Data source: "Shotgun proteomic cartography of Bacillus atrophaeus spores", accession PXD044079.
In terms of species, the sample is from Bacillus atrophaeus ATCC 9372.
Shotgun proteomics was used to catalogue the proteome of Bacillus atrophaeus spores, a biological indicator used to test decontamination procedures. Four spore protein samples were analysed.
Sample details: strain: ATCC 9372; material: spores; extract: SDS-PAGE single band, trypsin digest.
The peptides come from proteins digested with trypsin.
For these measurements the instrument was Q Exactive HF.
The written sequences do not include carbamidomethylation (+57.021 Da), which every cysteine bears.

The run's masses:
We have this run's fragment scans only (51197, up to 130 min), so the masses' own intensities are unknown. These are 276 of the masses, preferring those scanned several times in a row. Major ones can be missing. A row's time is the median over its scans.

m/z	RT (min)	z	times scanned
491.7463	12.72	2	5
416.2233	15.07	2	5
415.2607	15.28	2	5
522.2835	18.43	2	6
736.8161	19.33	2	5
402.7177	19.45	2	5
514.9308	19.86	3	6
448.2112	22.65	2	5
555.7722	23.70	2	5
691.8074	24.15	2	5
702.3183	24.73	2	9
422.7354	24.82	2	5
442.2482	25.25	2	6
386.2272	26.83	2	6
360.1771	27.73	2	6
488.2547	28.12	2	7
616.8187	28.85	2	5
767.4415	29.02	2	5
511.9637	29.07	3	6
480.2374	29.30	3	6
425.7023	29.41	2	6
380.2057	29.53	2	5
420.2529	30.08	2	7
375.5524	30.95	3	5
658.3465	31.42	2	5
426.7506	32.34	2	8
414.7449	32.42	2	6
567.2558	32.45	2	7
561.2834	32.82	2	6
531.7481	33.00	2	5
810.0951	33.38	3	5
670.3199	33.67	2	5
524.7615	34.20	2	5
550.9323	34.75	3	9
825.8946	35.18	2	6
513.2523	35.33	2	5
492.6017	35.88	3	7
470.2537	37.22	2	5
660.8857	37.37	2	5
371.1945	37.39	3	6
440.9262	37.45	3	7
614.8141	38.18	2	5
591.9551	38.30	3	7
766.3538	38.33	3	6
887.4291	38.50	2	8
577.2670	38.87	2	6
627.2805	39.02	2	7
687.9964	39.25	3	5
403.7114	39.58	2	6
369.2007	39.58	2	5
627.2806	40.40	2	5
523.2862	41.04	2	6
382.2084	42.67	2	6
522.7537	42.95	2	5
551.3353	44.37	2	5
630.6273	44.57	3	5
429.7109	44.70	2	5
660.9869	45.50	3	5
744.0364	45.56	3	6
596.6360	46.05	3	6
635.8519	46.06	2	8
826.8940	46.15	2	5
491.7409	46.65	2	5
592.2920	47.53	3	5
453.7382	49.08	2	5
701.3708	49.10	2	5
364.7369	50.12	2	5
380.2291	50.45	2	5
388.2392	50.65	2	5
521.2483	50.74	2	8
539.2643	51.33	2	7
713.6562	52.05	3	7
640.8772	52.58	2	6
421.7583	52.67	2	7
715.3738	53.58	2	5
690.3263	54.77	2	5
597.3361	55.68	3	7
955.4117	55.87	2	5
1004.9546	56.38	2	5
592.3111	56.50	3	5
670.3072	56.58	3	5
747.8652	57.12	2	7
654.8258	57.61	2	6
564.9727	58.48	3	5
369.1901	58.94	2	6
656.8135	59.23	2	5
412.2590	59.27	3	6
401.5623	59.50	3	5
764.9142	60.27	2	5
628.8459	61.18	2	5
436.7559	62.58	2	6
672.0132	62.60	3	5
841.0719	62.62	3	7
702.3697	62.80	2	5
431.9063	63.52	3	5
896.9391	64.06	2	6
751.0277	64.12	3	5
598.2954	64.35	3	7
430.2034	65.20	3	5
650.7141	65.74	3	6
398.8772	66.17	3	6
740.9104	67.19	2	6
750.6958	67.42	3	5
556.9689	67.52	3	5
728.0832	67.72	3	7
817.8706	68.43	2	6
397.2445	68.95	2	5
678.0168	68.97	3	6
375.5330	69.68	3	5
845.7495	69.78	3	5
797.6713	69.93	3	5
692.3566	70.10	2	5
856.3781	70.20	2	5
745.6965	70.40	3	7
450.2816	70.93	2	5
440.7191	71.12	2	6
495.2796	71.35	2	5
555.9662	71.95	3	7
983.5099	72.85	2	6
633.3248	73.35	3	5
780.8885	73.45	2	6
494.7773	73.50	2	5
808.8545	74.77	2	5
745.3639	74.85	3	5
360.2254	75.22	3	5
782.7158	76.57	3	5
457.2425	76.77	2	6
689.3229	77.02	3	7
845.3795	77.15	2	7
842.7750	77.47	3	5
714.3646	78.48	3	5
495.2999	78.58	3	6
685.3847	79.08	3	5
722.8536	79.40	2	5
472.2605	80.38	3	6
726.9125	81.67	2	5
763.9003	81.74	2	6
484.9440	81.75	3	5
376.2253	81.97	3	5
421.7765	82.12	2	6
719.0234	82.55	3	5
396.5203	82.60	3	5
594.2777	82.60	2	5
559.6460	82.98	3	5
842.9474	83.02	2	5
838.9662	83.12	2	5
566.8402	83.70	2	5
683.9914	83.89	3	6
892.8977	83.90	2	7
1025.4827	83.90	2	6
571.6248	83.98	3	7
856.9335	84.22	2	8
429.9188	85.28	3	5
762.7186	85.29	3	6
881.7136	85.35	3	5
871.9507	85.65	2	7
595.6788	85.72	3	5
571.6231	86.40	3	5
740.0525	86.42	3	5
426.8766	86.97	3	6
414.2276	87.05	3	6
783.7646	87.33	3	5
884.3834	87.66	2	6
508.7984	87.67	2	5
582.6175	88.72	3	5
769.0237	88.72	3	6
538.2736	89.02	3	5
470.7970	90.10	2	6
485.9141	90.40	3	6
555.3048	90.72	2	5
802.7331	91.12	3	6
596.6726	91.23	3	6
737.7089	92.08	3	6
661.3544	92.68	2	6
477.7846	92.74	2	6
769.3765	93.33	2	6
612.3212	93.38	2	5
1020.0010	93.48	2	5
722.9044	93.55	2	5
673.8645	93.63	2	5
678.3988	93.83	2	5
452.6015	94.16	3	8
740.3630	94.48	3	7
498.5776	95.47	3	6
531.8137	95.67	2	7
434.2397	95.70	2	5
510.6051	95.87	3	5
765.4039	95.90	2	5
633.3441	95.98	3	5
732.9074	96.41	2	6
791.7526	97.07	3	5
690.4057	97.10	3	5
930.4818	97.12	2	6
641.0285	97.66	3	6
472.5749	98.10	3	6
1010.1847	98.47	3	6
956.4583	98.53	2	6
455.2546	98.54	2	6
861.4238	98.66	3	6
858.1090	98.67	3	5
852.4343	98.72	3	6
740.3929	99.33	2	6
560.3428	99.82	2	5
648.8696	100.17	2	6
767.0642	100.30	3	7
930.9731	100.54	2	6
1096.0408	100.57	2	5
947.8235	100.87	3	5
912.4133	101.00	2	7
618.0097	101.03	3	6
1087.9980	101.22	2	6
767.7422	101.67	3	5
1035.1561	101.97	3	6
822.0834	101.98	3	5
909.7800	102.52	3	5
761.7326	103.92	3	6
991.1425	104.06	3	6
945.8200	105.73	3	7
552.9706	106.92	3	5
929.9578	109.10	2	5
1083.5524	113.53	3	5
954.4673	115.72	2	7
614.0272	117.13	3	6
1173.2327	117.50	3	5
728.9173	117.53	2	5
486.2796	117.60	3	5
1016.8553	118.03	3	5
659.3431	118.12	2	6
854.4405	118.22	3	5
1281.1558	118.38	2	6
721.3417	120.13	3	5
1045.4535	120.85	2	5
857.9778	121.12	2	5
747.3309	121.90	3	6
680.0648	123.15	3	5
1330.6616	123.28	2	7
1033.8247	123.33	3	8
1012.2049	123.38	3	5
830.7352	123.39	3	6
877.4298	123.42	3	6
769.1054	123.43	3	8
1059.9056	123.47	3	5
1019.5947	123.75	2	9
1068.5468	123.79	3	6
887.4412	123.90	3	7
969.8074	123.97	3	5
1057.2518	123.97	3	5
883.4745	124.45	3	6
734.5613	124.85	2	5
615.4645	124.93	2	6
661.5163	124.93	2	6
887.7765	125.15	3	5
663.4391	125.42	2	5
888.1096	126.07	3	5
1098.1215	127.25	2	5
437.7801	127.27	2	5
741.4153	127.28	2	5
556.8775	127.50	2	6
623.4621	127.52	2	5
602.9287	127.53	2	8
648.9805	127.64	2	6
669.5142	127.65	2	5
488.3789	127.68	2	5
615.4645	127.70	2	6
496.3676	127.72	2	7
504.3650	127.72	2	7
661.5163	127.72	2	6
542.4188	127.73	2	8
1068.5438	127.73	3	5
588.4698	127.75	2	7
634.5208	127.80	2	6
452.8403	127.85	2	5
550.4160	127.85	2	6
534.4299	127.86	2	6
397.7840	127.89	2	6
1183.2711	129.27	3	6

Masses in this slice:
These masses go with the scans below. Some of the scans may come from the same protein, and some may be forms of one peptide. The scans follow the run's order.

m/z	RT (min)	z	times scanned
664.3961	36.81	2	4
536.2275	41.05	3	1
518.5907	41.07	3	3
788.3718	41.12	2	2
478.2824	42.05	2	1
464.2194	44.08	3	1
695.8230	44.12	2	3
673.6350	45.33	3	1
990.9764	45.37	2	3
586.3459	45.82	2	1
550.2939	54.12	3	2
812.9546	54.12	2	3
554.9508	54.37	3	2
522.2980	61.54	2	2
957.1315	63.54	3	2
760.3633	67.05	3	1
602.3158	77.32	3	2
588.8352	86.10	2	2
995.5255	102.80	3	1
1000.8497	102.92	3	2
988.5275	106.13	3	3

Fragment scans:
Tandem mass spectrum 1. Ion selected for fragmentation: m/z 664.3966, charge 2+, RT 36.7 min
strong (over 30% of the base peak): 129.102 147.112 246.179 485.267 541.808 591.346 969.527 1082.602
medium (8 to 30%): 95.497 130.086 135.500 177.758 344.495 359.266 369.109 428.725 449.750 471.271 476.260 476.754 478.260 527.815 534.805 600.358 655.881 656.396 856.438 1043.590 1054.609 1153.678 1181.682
Peptide call: RKHEFSALLVK (almost certain, 99%)
Source protein: 1-pyrroline-5-carboxylate dehydrogenase (rocA, A0ABM5M4L2)
Assigned peaks: [(129.102, "y1-H2O"), (130.086, "y1-NH3"), (147.112, "y1"), (246.179, "y2"), (359.266, "y3"), (428.725, "b7++"), (476.260, "b8-H2O++"), (476.754, "b8-NH3++"), (485.267, "b8++"), (541.808, "b9++"), (591.346, "b10++"), (655.881, "precursor-NH3++"), (856.438, "b7"), (969.527, "b8"), (1043.590, "y9"), (1054.609, "a9"), (1082.602, "b9"), (1153.678, "y10-H2O"), (1181.682, "b10")]

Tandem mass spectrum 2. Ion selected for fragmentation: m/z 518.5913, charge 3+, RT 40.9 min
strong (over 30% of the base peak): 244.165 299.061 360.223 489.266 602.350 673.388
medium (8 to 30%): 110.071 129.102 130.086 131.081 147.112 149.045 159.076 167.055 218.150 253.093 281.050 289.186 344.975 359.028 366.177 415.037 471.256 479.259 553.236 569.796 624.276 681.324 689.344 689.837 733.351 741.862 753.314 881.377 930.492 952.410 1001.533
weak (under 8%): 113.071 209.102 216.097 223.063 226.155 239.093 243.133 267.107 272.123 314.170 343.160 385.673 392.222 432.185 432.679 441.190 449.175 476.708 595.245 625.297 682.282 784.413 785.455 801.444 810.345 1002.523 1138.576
Peptide call: ASQEHAEQAIEAAAK (almost certain, 99%)
Source protein: 1-pyrroline-5-carboxylate dehydrogenase (rocA, A0ABM5M4L2)
Assigned peaks: [(110.071, "Imm-H"), (129.102, "y1-H2O"), (130.086, "y1-NH3"), (131.081, "a2"), (147.112, "y1"), (159.076, "b2"), (209.102, "internal HA"), (216.097, "internal SQ"), (218.150, "y2"), (243.133, "internal IE"), (267.107, "internal EH"), (272.123, "internal EAA"), (289.186, "y3"), (314.170, "internal AIE"), (343.160, "internal EAAA"), (360.223, "y4"), (392.222, "y8-H2O++"), (432.185, "b8-H2O++"), (432.679, "b8-NH3++"), (441.190, "b8++"), (471.256, "y5-H2O"), (476.708, "b9++"), (489.266, "y5"), (553.236, "b5"), (569.796, "y11++"), (602.350, "y6"), (624.276, "b6"), (673.388, "y7"), (689.344, "y13-H2O++"), (689.837, "y13-NH3++"), (733.351, "y14-NH3++"), (741.862, "y14++"), (753.314, "b7"), (784.413, "y8-NH3"), (801.444, "y8"), (881.377, "b8"), (930.492, "y9"), (952.410, "b9"), (1001.533, "y10"), (1138.576, "y11")]

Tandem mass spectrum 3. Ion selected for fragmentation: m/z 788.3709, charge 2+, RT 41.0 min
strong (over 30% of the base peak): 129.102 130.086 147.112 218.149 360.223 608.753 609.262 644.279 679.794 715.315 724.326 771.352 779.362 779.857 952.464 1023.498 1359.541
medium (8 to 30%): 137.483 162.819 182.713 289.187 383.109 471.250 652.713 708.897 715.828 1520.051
Peptide call: ASQEHAEQAIEAAAK plus a sodium ion in place of a proton (+21.982 Da), site not determined (about even, 40%) / another sequence or form (about even, 60%)
Source protein: 1-pyrroline-5-carboxylate dehydrogenase (rocA, A0ABM5M4L2), if the peptide is right
Assigned peaks: [(129.102, "y1-H2O"), (130.086, "y1-NH3"), (147.112, "y1"), (218.149, "y2"), (289.187, "y3"), (360.223, "y4"), (471.250, "y5-H2O"), (608.753, "b11++"), (644.279, "b12++"), (679.794, "b13++"), (715.315, "b14++"), (779.362, "precursor-H2O++"), (779.857, "precursor-NH3++"), (952.464, "y9"), (1023.498, "y10")]

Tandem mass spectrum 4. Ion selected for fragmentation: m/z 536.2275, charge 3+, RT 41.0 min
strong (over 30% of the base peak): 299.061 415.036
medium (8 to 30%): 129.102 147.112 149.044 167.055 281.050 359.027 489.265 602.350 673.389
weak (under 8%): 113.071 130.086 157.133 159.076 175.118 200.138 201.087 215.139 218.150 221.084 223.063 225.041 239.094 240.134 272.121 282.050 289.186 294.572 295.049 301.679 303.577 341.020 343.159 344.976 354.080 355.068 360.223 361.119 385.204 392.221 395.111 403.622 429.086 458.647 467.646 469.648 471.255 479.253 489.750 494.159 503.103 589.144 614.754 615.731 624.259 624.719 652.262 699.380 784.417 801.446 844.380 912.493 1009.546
Against scan 2, the neutral mass is about 52.91 Da heavier. The peaks in common include that scan's y1, y2, y3, y4, y5, y6, y7 and y8. Shifted by that mass, divided by the ion's charge: that scan's b8++ to 467.646.
Peptide call: ASQEHAEQAIEAAAK and an iron(III) ion in place of three protons (+52.911 Da), position not fixed by the fragments (highly likely, 90%)
Source protein: 1-pyrroline-5-carboxylate dehydrogenase (rocA, A0ABM5M4L2)
Assigned peaks: [(129.102, "y1-H2O"), (130.086, "y1-NH3"), (147.112, "y1"), (159.076, "b2"), (200.138, "y2-H2O"), (218.150, "y2"), (272.121, "internal EAA"), (289.186, "y3"), (294.572, "b5-H2O++"), (301.679, "y6++"), (303.577, "b5++"), (343.159, "internal EAAA"), (360.223, "y4"), (385.204, "internal AIEA"), (392.221, "y8-H2O++"), (467.646, "b8++"), (471.255, "y5-H2O"), (489.265, "y5"), (494.159, "b9-H2O++"), (602.350, "y6"), (652.262, "y12-NH3++"), (673.389, "y7"), (784.417, "y8-NH3"), (801.446, "y8")]

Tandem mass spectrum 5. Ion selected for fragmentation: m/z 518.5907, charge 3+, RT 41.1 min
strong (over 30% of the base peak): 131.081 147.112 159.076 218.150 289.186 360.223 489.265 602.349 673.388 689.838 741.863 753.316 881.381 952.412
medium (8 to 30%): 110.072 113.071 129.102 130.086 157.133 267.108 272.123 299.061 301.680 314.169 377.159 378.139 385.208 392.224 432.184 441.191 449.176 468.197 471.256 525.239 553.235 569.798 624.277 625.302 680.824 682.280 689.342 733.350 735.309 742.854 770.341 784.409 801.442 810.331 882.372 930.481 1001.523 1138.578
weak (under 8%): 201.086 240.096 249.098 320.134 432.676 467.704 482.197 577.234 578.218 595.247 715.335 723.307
Same precursor as scan 2 and at about the same time. Shared peaks include that scan's y6, y7, y8, y9, y10, y11, y11++ and y14++.
Peptide call: ASQEHAEQAIEAAAK (almost certain, 99%)
Source protein: 1-pyrroline-5-carboxylate dehydrogenase (rocA, A0ABM5M4L2)
Assigned peaks: [(110.072, "Imm-H"), (129.102, "y1-H2O"), (130.086, "y1-NH3"), (131.081, "a2"), (147.112, "y1"), (159.076, "b2"), (201.086, "internal AE"), (218.150, "y2"), (249.098, "internal EH-H2O"), (267.108, "internal EH"), (272.123, "internal EAA"), (289.186, "y3"), (301.680, "y6++"), (314.169, "internal AIE"), (360.223, "y4"), (377.159, "b7++"), (385.208, "internal AIEA"), (392.224, "y8-H2O++"), (432.184, "b8-H2O++"), (432.676, "b8-NH3++"), (441.191, "b8++"), (467.704, "b9-H2O++"), (468.197, "b9-NH3++"), (471.256, "y5-H2O"), (482.197, "internal SQEH"), (489.265, "y5"), (525.239, "a5"), (553.235, "b5"), (569.798, "y11++"), (602.349, "y6"), (624.277, "b6"), (625.302, "y12-H2O++"), (673.388, "y7"), (689.342, "y13-H2O++"), (689.838, "y13-NH3++"), (733.350, "y14-NH3++"), (735.309, "b7-H2O"), (741.863, "y14++"), (753.316, "b7"), (784.409, "y8-NH3"), (801.442, "y8"), (881.381, "b8"), (930.481, "y9"), (952.412, "b9"), (1001.523, "y10"), (1138.578, "y11")]

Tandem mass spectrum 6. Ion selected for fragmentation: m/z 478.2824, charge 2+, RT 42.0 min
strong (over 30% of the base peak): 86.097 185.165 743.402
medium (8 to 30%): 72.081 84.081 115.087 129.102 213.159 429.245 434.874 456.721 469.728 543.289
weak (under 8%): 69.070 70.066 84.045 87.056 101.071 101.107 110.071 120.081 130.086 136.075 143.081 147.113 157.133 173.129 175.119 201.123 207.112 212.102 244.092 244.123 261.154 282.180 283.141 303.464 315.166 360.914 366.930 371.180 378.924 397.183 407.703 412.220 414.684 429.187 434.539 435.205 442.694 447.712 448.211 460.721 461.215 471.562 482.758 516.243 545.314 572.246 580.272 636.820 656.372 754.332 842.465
Peptide call: IVSINPANK (almost certain, 99%)
Source protein: 1-pyrroline-5-carboxylate dehydrogenase (rocA, A0ABM5M4L2)
Assigned peaks: [(70.066, "Imm-P"), (72.081, "Imm-V"), (84.081, "Imm-K-NH3"), (86.097, "Imm-L/I"), (87.056, "Imm-N"), (101.107, "Imm-K"), (129.102, "y1-H2O"), (130.086, "y1-NH3"), (147.113, "y1"), (173.129, "internal SI-CO"), (185.165, "a2"), (201.123, "internal SI"), (212.102, "internal NP"), (213.159, "b2"), (261.154, "y2"), (282.180, "b3-H2O"), (283.141, "internal NPA"), (315.166, "y3-NH3"), (397.183, "internal NPAN"), (412.220, "y4-NH3"), (429.245, "y4"), (543.289, "y5"), (656.372, "y6"), (743.402, "y7"), (842.465, "y8")]

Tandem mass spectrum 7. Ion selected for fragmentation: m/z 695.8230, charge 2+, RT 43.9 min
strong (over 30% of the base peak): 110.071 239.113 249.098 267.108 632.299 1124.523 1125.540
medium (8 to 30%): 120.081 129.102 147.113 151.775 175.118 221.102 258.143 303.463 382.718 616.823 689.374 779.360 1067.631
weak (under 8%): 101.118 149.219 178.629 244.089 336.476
Peptide call: HEPFTNFQDQK (highly likely, 90%)
Source protein: 1-pyrroline-5-carboxylate dehydrogenase (rocA, A0ABM5M4L2)
Assigned peaks: [(110.071, "Imm-H"), (120.081, "Imm-F"), (129.102, "y1-H2O"), (147.113, "y1"), (239.113, "a2"), (249.098, "b2-H2O"), (258.143, "y2-NH3"), (267.108, "b2"), (779.360, "y6"), (1124.523, "y9")]

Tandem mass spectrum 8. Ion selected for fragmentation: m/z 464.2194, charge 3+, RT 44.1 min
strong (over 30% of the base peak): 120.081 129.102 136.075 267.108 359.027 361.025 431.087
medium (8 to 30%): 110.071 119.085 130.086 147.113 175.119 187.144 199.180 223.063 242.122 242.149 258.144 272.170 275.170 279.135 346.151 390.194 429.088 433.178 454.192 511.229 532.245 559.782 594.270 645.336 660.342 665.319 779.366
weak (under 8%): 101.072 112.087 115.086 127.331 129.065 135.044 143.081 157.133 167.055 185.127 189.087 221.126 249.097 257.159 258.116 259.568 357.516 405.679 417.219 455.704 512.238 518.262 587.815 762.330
The same neutral mass as scan 7, in a different charge state and at about the same time. Shared peaks include scan 7's b2, y1 and y6.
Peptide call: HEPFTNFQDQK (almost certain, 99%)
Source protein: 1-pyrroline-5-carboxylate dehydrogenase (rocA, A0ABM5M4L2)
Assigned peaks: [(101.072, "Imm-Q"), (110.071, "Imm-H"), (120.081, "Imm-F"), (129.102, "y1-H2O"), (130.086, "y1-NH3"), (147.113, "y1"), (249.097, "b2-H2O"), (257.159, "y2-H2O"), (258.144, "y2-NH3"), (267.108, "b2"), (275.170, "y2"), (346.151, "b3-H2O"), (390.194, "y3"), (511.229, "b4"), (518.262, "y4"), (594.270, "b5-H2O"), (665.319, "y5"), (779.366, "y6")]

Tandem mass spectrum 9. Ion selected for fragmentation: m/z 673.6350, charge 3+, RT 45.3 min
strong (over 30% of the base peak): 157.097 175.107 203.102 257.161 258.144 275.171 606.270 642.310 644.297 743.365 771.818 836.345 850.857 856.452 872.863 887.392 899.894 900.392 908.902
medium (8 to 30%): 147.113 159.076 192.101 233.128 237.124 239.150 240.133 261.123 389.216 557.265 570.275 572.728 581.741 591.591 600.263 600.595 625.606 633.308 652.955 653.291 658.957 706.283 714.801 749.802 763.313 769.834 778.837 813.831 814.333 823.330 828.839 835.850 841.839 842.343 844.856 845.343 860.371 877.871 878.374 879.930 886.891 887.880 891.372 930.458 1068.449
Peptide call: TTPYKHEPFTNFQDQK, carrying a calcium ion in place of two protons (+37.947 Da) at an undetermined site (about even, 40%) / another sequence or form (about even, 60%)
Source protein: 1-pyrroline-5-carboxylate dehydrogenase (rocA, A0ABM5M4L2), if the peptide is right
Assigned peaks: [(147.113, "y1"), (175.107, "a2"), (203.102, "b2"), (257.161, "y2-H2O"), (258.144, "y2-NH3"), (275.171, "y2"), (389.216, "internal PYK"), (581.741, "y9++"), (606.270, "y14+++"), (706.283, "y11-NH3++"), (714.801, "y11++"), (769.834, "y12-H2O++"), (778.837, "y12++"), (860.371, "y13++"), (872.863, "b14++"), (899.894, "y14-H2O++"), (900.392, "y14-NH3++"), (908.902, "y14++")]

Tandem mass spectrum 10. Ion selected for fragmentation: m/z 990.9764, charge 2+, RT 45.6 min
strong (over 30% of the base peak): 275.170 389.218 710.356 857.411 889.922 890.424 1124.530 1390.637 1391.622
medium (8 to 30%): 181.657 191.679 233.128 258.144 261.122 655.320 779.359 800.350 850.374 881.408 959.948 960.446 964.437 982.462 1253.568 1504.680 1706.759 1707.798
Relative to scan 8, the neutral mass is about 590.30 Da heavier. Shared peaks include scan 8's y2 and y6. Shifted by that mass: scan 8's b2 to 857.411 (b7 here).
Peptide call: TTPYKHEPFTNFQDQK (highly likely, 90%)
Source protein: 1-pyrroline-5-carboxylate dehydrogenase (rocA, A0ABM5M4L2)
Assigned peaks: [(233.128, "internal PY-CO"), (258.144, "y2-NH3"), (261.122, "internal PY"), (275.170, "y2"), (389.218, "internal PYK"), (710.356, "b6-H2O"), (779.359, "y6"), (857.411, "b7"), (881.408, "y14-NH3++"), (889.922, "y14++"), (890.424, "y14++ iso1"), (982.462, "precursor-NH3++"), (1124.530, "y9"), (1253.568, "y10"), (1390.637, "y11"), (1706.759, "b14")]

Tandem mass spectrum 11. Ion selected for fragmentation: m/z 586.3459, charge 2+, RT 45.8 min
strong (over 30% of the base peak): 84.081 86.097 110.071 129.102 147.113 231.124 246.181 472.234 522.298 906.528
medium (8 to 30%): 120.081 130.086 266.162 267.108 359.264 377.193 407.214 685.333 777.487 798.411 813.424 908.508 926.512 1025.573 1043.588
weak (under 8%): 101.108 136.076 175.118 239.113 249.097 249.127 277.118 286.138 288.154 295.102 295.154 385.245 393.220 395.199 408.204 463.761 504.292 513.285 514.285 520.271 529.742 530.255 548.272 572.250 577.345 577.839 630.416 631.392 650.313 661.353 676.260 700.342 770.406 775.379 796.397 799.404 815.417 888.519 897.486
Compared with scan 1, this peptide measures about 156.10 Da lighter. Shared peaks include that scan's y1, y2, y3 and y9. Moved by the same mass, divided by the ion's charge: that scan's b7 to 700.342 (b6 here), b8 to 813.424 (b7 here), b8++ to 407.214 (b7++ here), b9 to 926.512 (b8 here), b9++ to 463.761 (b8++ here).
Peptide call: KHEFSALLVK (almost certain, 99%)
Source protein: 1-pyrroline-5-carboxylate dehydrogenase (rocA, A0ABM5M4L2)
Assigned peaks: [(84.081, "Imm-K-NH3"), (86.097, "Imm-L/I"), (101.108, "a1"), (110.071, "Imm-H"), (120.081, "Imm-F"), (129.102, "y1-H2O"), (130.086, "y1-NH3"), (147.113, "y1"), (239.113, "internal HE-CO"), (246.181, "y2"), (249.097, "internal HE-H2O"), (266.162, "b2"), (267.108, "internal HE"), (277.118, "internal EF"), (359.264, "y3"), (377.193, "b3-H2O"), (385.245, "internal SALL"), (395.199, "b3"), (407.214, "b7++"), (463.761, "b8++"), (504.292, "b9-H2O++"), (522.298, "y9++"), (577.345, "precursor-H2O++"), (630.416, "y6"), (700.342, "b6"), (777.487, "y7"), (796.397, "b7-NH3"), (813.424, "b7"), (888.519, "y8-H2O"), (906.528, "y8"), (908.508, "b8-H2O"), (926.512, "b8"), (1025.573, "b9"), (1043.588, "y9")]

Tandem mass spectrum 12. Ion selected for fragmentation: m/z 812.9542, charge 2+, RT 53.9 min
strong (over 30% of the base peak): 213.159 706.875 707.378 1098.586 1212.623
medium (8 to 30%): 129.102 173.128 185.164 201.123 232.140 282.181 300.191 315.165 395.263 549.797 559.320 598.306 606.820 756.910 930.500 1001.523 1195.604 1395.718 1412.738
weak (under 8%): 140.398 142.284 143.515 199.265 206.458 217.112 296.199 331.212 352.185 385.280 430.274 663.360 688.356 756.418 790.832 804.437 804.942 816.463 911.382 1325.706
Relative to scan 6, the neutral mass is about 669.34 Da heavier. Recurring here: scan 6's b2. Moved by the same mass: scan 6's y1 to 816.463 (y7 here), y2 to 930.500 (y8 here), y4 to 1098.586 (y10 here), y5 to 1212.623 (y11 here), y6 to 1325.706 (y12 here).
Peptide call: IVSINPANKEEVVGR (almost certain, 99%)
Source protein: 1-pyrroline-5-carboxylate dehydrogenase (rocA, A0ABM5M4L2)
Assigned peaks: [(173.128, "internal SI-CO"), (185.164, "a2"), (201.123, "internal SI"), (213.159, "b2"), (232.140, "y2"), (282.181, "b3-H2O"), (300.191, "b3"), (315.165, "internal SIN"), (331.212, "y3"), (395.263, "b4-H2O"), (430.274, "y4"), (549.797, "y10++"), (559.320, "y5"), (598.306, "y11-NH3++"), (606.820, "y11++"), (663.360, "y12++"), (688.356, "y6"), (706.875, "y13++"), (707.378, "y13++ iso1"), (756.418, "y14++"), (804.437, "precursor-NH3++"), (804.942, "precursor-NH3++ iso1"), (816.463, "y7"), (930.500, "y8"), (1001.523, "y9"), (1098.586, "y10"), (1195.604, "y11-NH3"), (1212.623, "y11"), (1325.706, "y12"), (1395.718, "y13-NH3"), (1412.738, "y13")]

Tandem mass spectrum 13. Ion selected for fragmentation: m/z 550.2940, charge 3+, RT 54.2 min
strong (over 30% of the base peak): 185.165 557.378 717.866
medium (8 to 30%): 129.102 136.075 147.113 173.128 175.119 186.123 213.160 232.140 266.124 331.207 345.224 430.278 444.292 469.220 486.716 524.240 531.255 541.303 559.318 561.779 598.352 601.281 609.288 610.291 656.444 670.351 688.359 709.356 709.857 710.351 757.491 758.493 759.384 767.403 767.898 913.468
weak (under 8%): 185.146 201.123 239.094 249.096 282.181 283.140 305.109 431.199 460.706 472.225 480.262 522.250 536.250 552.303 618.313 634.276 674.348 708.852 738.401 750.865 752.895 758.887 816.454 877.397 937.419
Peptide call: no confident match

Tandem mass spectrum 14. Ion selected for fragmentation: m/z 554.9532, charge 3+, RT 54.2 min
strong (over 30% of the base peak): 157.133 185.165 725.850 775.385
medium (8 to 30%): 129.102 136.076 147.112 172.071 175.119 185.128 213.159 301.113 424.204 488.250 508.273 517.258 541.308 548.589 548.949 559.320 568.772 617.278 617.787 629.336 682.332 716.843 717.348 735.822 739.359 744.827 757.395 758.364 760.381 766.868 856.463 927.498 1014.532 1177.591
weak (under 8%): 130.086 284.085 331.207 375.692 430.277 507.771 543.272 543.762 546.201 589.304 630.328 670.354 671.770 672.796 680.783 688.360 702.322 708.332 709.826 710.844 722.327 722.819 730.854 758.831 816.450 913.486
Peptide call: no reliable match

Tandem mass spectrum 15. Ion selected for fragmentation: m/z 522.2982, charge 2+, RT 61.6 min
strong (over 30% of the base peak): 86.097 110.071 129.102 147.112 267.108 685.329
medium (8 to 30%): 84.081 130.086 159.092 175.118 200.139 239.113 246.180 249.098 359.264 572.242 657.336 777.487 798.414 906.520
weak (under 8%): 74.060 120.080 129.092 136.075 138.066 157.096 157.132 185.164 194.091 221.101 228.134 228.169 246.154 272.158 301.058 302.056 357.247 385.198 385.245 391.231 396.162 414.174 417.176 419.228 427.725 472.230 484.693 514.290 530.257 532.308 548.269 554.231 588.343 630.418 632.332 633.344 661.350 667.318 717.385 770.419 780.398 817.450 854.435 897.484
Compared with scan 11, the neutral mass is about 128.10 Da lighter. The peaks in common include scan 11's y1, y2, y3, y6, y7 and y8. Shifted by that mass: that scan's b3 to 267.108 (b2 here), b6 to 572.242 (b5 here), b7 to 685.329 (b6 here), b8 to 798.414 (b7 here), b9 to 897.484 (b8 here).
Peptide call: HEFSALLVK (almost certain, 99%)
Source protein: 1-pyrroline-5-carboxylate dehydrogenase (rocA, A0ABM5M4L2)
Assigned peaks: [(84.081, "Imm-K-NH3"), (86.097, "Imm-L/I"), (110.071, "Imm-H"), (120.080, "Imm-F"), (129.102, "y1-H2O"), (130.086, "y1-NH3"), (147.112, "y1"), (228.169, "y2-H2O"), (239.113, "a2"), (246.180, "y2"), (249.098, "b2-H2O"), (267.108, "b2"), (272.158, "internal SAL"), (359.264, "y3"), (385.245, "internal SALL"), (396.162, "b3-H2O"), (414.174, "b3"), (419.228, "internal FSAL"), (554.231, "b5-H2O"), (572.242, "b5"), (630.418, "y6"), (657.336, "a6"), (667.318, "b6-H2O"), (685.329, "b6"), (770.419, "a7"), (777.487, "y7"), (780.398, "b7-H2O"), (798.414, "b7"), (897.484, "b8"), (906.520, "y8")]

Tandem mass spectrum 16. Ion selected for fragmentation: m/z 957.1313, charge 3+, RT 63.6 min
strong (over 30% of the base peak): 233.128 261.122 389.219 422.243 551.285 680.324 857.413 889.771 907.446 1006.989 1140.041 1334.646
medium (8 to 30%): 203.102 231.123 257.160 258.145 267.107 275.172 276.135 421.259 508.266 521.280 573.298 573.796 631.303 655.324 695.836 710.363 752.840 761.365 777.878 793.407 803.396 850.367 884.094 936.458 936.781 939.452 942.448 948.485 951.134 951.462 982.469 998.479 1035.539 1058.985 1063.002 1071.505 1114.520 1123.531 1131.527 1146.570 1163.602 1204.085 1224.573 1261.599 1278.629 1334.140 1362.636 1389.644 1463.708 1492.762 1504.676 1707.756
Against scan 10, this peptide measures about 888.43 Da heavier. The peaks in common include scan 10's b7 and y2. Moved by the same mass, divided by the ion's charge: scan 10's y14++ to 1334.140 (y21++ here).
Peptide call: TTPYKHEPFTNFQDQKNIEEFQK (almost certain, 99%)
Source protein: 1-pyrroline-5-carboxylate dehydrogenase (rocA, A0ABM5M4L2)
Assigned peaks: [(203.102, "b2"), (233.128, "internal PY-CO"), (257.160, "y2-H2O"), (258.145, "y2-NH3"), (261.122, "internal PY"), (267.107, "internal HE"), (275.172, "y2"), (276.135, "internal FQ"), (389.219, "internal PYK"), (422.243, "y3"), (551.285, "y4"), (573.298, "b5-H2O"), (573.796, "y9-NH3++"), (631.303, "y10-NH3++"), (680.324, "y5"), (710.363, "b6-H2O"), (793.407, "y6"), (857.413, "b7"), (907.446, "y7"), (936.458, "b8-H2O"), (951.134, "precursor-H2O+++"), (951.462, "precursor-NH3+++"), (998.479, "y16-NH3++"), (1006.989, "y16++"), (1035.539, "y8"), (1063.002, "y17-NH3++"), (1071.505, "y17++"), (1131.527, "y18-NH3++"), (1140.041, "y18++"), (1146.570, "y9-NH3"), (1163.602, "y9"), (1204.085, "y19++"), (1224.573, "b20++"), (1261.599, "y10-NH3"), (1278.629, "y10"), (1334.140, "y21++"), (1334.646, "y21++ iso1"), (1389.644, "y11-NH3"), (1463.708, "b12")]

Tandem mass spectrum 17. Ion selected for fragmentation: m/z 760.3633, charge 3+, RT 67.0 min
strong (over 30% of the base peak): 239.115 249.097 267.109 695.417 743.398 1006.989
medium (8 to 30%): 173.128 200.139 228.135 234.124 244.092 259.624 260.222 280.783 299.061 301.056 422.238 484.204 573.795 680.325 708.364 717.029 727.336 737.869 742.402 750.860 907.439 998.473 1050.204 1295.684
Against scan 16, this peptide measures about 590.30 Da lighter. Recurring here: that scan's y3, y5 and y16++. Shifted by that mass: that scan's b7 to 267.109 (b2 here).
Peptide call: HEPFTNFQDQKNIEEFQK (about even, 60%) / another sequence or form (about even, 40%)
Source protein: 1-pyrroline-5-carboxylate dehydrogenase (rocA, A0ABM5M4L2), if the peptide is right
Assigned peaks: [(200.139, "internal NI-CO"), (228.135, "internal NI"), (239.115, "a2"), (244.092, "internal QD"), (249.097, "b2-H2O"), (267.109, "b2"), (422.238, "y3"), (573.795, "y9-NH3++"), (680.325, "y5"), (998.473, "y16-NH3++"), (1006.989, "y16++")]

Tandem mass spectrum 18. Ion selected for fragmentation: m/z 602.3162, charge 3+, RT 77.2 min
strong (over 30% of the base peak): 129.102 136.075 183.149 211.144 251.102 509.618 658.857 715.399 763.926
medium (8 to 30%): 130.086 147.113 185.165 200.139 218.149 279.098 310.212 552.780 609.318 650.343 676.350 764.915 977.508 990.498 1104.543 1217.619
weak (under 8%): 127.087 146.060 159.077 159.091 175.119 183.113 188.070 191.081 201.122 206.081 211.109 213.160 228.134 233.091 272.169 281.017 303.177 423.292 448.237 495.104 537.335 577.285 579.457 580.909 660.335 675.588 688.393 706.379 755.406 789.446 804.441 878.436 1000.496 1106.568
Peptide call: DYPLVINGEKVETEAK (almost certain, 99%)
Source protein: 1-pyrroline-5-carboxylate dehydrogenase (rocA, A0ABM5M4L2)
Assigned peaks: [(129.102, "y1-H2O"), (130.086, "y1-NH3"), (136.075, "Imm-Y"), (147.113, "y1"), (183.149, "internal PL-CO"), (185.165, "internal LV-CO"), (200.139, "y2-H2O"), (201.122, "y2-NH3"), (211.144, "internal PL"), (213.160, "internal LV"), (218.149, "y2"), (228.134, "internal IN"), (251.102, "a2"), (279.098, "b2"), (310.212, "internal PLV"), (448.237, "y4"), (509.618, "y14+++"), (537.335, "internal PLVIN"), (552.780, "y10++"), (577.285, "y5"), (609.318, "y11++"), (650.343, "y12-NH3++"), (658.857, "y12++"), (676.350, "y6"), (715.399, "y13++"), (755.406, "y14-NH3++"), (763.926, "y14++"), (804.441, "y7"), (990.498, "y9"), (1104.543, "y10"), (1217.619, "y11")]

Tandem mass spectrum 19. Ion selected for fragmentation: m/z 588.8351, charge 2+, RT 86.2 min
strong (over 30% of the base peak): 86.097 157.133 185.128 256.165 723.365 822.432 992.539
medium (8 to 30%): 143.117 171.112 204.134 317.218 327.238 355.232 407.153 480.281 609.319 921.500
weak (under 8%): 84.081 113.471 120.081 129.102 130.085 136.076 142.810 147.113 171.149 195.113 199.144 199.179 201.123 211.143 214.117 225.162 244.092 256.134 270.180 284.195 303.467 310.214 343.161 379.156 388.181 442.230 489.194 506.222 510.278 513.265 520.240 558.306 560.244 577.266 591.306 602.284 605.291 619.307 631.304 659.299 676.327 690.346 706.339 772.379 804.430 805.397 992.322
Peptide call: ALAVVNEYLGK (almost certain, 99%)
Source protein: 1-pyrroline-5-carboxylate dehydrogenase (rocA, A0ABM5M4L2)
Assigned peaks: [(84.081, "Imm-K-NH3"), (86.097, "Imm-L/I"), (129.102, "y1-H2O"), (130.085, "y1-NH3"), (136.076, "Imm-Y"), (143.117, "internal AV-CO"), (147.113, "y1"), (157.133, "a2"), (171.112, "internal AV"), (171.149, "internal VV-CO"), (185.128, "b2"), (199.144, "internal VV"), (204.134, "y2"), (214.117, "internal VN"), (244.092, "internal NE"), (256.165, "b3"), (270.180, "internal AVV"), (284.195, "internal LAV"), (317.218, "y3"), (327.238, "a4"), (343.161, "internal VNE"), (355.232, "b4"), (407.153, "internal NEY"), (442.230, "internal VVNE"), (480.281, "y4"), (506.222, "internal VNEY"), (520.240, "internal NEYL"), (591.306, "y5-H2O"), (609.319, "y5"), (706.339, "y6-NH3"), (723.365, "y6"), (804.430, "y7-H2O"), (822.432, "y7"), (921.500, "y8"), (992.539, "y9")]

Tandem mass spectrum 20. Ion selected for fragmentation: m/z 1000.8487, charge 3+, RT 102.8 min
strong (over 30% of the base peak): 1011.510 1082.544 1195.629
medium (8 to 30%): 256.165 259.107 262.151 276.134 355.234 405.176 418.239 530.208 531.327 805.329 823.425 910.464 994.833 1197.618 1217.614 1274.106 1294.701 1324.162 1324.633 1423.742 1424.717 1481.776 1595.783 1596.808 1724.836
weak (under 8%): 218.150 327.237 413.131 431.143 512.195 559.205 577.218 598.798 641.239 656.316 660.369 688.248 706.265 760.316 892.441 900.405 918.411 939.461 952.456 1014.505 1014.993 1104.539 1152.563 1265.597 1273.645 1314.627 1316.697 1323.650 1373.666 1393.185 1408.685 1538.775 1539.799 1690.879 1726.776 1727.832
Peptide call: ALAVVNEYLGKDYPLVINGEKVETEAK, carrying a potassium ion in place of a proton (+37.956 Da) at an undetermined site (about even, 40%) / another sequence or form (about even, 60%)
Source protein: 1-pyrroline-5-carboxylate dehydrogenase (rocA, A0ABM5M4L2), if the peptide is right
Assigned peaks: [(218.150, "y2"), (256.165, "b3"), (327.237, "a4"), (355.234, "b4"), (656.316, "b12++"), (892.441, "b16++"), (994.833, "precursor-H2O+++"), (1014.505, "y18++"), (1104.539, "y10"), (1152.563, "y20++"), (1217.614, "y11"), (1265.597, "y22-NH3++"), (1274.106, "y22++"), (1314.627, "y23-H2O++"), (1316.697, "y12"), (1323.650, "y23++"), (1324.162, "y23++ iso1"), (1408.685, "y25++")]

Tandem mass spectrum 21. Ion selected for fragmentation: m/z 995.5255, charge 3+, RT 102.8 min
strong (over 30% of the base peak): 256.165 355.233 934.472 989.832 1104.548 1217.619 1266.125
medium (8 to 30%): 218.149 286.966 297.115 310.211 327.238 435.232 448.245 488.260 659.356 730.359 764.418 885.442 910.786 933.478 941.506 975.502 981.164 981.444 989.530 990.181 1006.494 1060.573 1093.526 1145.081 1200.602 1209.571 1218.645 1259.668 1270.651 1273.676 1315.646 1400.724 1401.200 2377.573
Peptide call: ALAVVNEYLGKDYPLVINGEKVETEAK + a sodium ion in place of a proton (+21.982 Da) (site open) (about even, 40%) / another sequence or form (about even, 60%)
Source protein: 1-pyrroline-5-carboxylate dehydrogenase (rocA, A0ABM5M4L2), if the peptide is right
Assigned peaks: [(218.149, "y2"), (256.165, "b3"), (310.211, "internal PLV"), (327.238, "a4"), (355.233, "b4"), (448.245, "y4"), (933.478, "y8"), (989.530, "precursor-H2O+++"), (989.832, "precursor-NH3+++"), (1104.548, "y10"), (1200.602, "y11-NH3"), (1217.619, "y11"), (1266.125, "y22++"), (1315.646, "y23++"), (1400.724, "y25++")]

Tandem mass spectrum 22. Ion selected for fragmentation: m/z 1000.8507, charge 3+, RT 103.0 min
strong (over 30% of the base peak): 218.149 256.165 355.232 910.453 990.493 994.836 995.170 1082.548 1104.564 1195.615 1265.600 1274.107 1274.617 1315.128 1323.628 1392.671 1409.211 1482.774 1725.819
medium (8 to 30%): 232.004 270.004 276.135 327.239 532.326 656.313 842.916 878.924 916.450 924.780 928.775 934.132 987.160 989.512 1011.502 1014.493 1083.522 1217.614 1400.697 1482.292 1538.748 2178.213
Peptide call: ALAVVNEYLGKDYPLVINGEKVETEAK, carrying a potassium ion in place of a proton (+37.956 Da) at an undetermined site (about even, 40%) / another sequence or form (about even, 60%)
Source protein: 1-pyrroline-5-carboxylate dehydrogenase (rocA, A0ABM5M4L2), if the peptide is right
Assigned peaks: [(218.149, "y2"), (256.165, "b3"), (327.239, "a4"), (355.232, "b4"), (656.313, "b12++"), (842.916, "b15++"), (916.450, "y8-NH3"), (990.493, "y9"), (994.836, "precursor-H2O+++"), (995.170, "precursor-NH3+++"), (1014.493, "y18++"), (1104.564, "y10"), (1217.614, "y11"), (1265.600, "y22-NH3++"), (1274.107, "y22++"), (1274.617, "y22++ iso1"), (1315.128, "y23-NH3++"), (1323.628, "y23++")]

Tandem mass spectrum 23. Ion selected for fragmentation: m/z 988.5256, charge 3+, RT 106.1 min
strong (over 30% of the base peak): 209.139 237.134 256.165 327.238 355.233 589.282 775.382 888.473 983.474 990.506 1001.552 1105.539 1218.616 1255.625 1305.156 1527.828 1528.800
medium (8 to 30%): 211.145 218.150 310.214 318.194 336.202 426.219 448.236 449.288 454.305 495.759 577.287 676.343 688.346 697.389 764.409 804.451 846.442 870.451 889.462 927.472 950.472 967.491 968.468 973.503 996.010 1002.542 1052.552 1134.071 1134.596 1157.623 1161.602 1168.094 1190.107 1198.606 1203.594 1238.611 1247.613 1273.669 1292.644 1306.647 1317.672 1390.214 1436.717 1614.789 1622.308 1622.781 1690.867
Compared with scan 18, this peptide measures about 1158.63 Da heavier. Shared peaks include that scan's y2, y4, y5, y6, y7 and y9.
Peptide call: ALAVVNEYLGKDYPLVIN(deam)GEKVETEAK (almost certain, 99%)
Source protein: 1-pyrroline-5-carboxylate dehydrogenase (rocA, A0ABM5M4L2)
Assigned peaks: [(218.150, "y2"), (256.165, "b3"), (327.238, "a4"), (355.233, "b4"), (448.236, "y4"), (454.305, "b5"), (495.759, "y9++"), (577.287, "y5"), (676.343, "y6"), (697.389, "b7"), (764.409, "y14++"), (804.451, "y7"), (967.491, "y17++"), (990.506, "y9"), (996.010, "y18++"), (1052.552, "y19++"), (1105.539, "y10"), (1134.071, "y20++"), (1190.107, "y21-NH3++"), (1198.606, "y21++"), (1218.616, "y11"), (1255.625, "y22++"), (1273.669, "b12"), (1305.156, "y23++"), (1317.672, "y12"), (1390.214, "y25++"), (1436.717, "b13"), (1527.828, "y14"), (1690.867, "y15")]

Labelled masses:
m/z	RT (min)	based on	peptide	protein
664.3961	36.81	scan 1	RKHEFSALLVK	rocA
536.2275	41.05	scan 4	ASQEHAEQAIEAAAK and an iron(III) ion in place of three protons (+52.911 Da), position not fixed by the fragments	rocA
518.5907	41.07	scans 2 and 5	ASQEHAEQAIEAAAK	rocA
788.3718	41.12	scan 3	ASQEHAEQAIEAAAK with a sodium ion in place of a proton (+21.982 Da) (unlocalised) (only a guess)	rocA, if the peptide is right
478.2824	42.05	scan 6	IVSINPANK	rocA
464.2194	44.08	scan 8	HEPFTNFQDQK	rocA
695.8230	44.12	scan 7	HEPFTNFQDQK	rocA
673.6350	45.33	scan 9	TTPYKHEPFTNFQDQK with a calcium ion in place of two protons (+37.947 Da); the site is not settled (only a guess)	rocA, if the peptide is right
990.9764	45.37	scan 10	TTPYKHEPFTNFQDQK	rocA
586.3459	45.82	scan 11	KHEFSALLVK	rocA
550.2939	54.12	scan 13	unknown	-
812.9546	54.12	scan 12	IVSINPANKEEVVGR	rocA
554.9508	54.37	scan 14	unknown	-
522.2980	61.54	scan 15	HEFSALLVK	rocA
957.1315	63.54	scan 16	TTPYKHEPFTNFQDQKNIEEFQK	rocA
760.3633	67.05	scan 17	HEPFTNFQDQKNIEEFQK (uncertain)	rocA, if the peptide is right
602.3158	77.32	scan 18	DYPLVINGEKVETEAK	rocA
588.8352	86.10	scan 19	ALAVVNEYLGK	rocA
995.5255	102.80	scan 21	ALAVVNEYLGKDYPLVINGEKVETEAK with a sodium ion in place of a proton (+21.982 Da); the site is not settled (only a guess)	rocA, if the peptide is right
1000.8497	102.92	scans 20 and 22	ALAVVNEYLGKDYPLVINGEKVETEAK with a potassium ion in place of a proton (+37.956 Da) (unlocalised) (only a guess)	rocA, if the peptide is right
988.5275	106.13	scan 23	ALAVVNEYLGKDYPLVIN(deam)GEKVETEAK	rocA

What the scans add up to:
- Scans 1, 2, 4, 5, 6, 7, 8, 10, 11, 12, 15, 16, 18, 19 and 23: 12 peptides of 1-pyrroline-5-carboxylate dehydrogenase (rocA, A0ABM5M4L2). These scans cover residues 2-66, 70-84 and 111-121 of its 515 residues. Scans 3, 9, 17, 20, 21 and 22 may belong here too.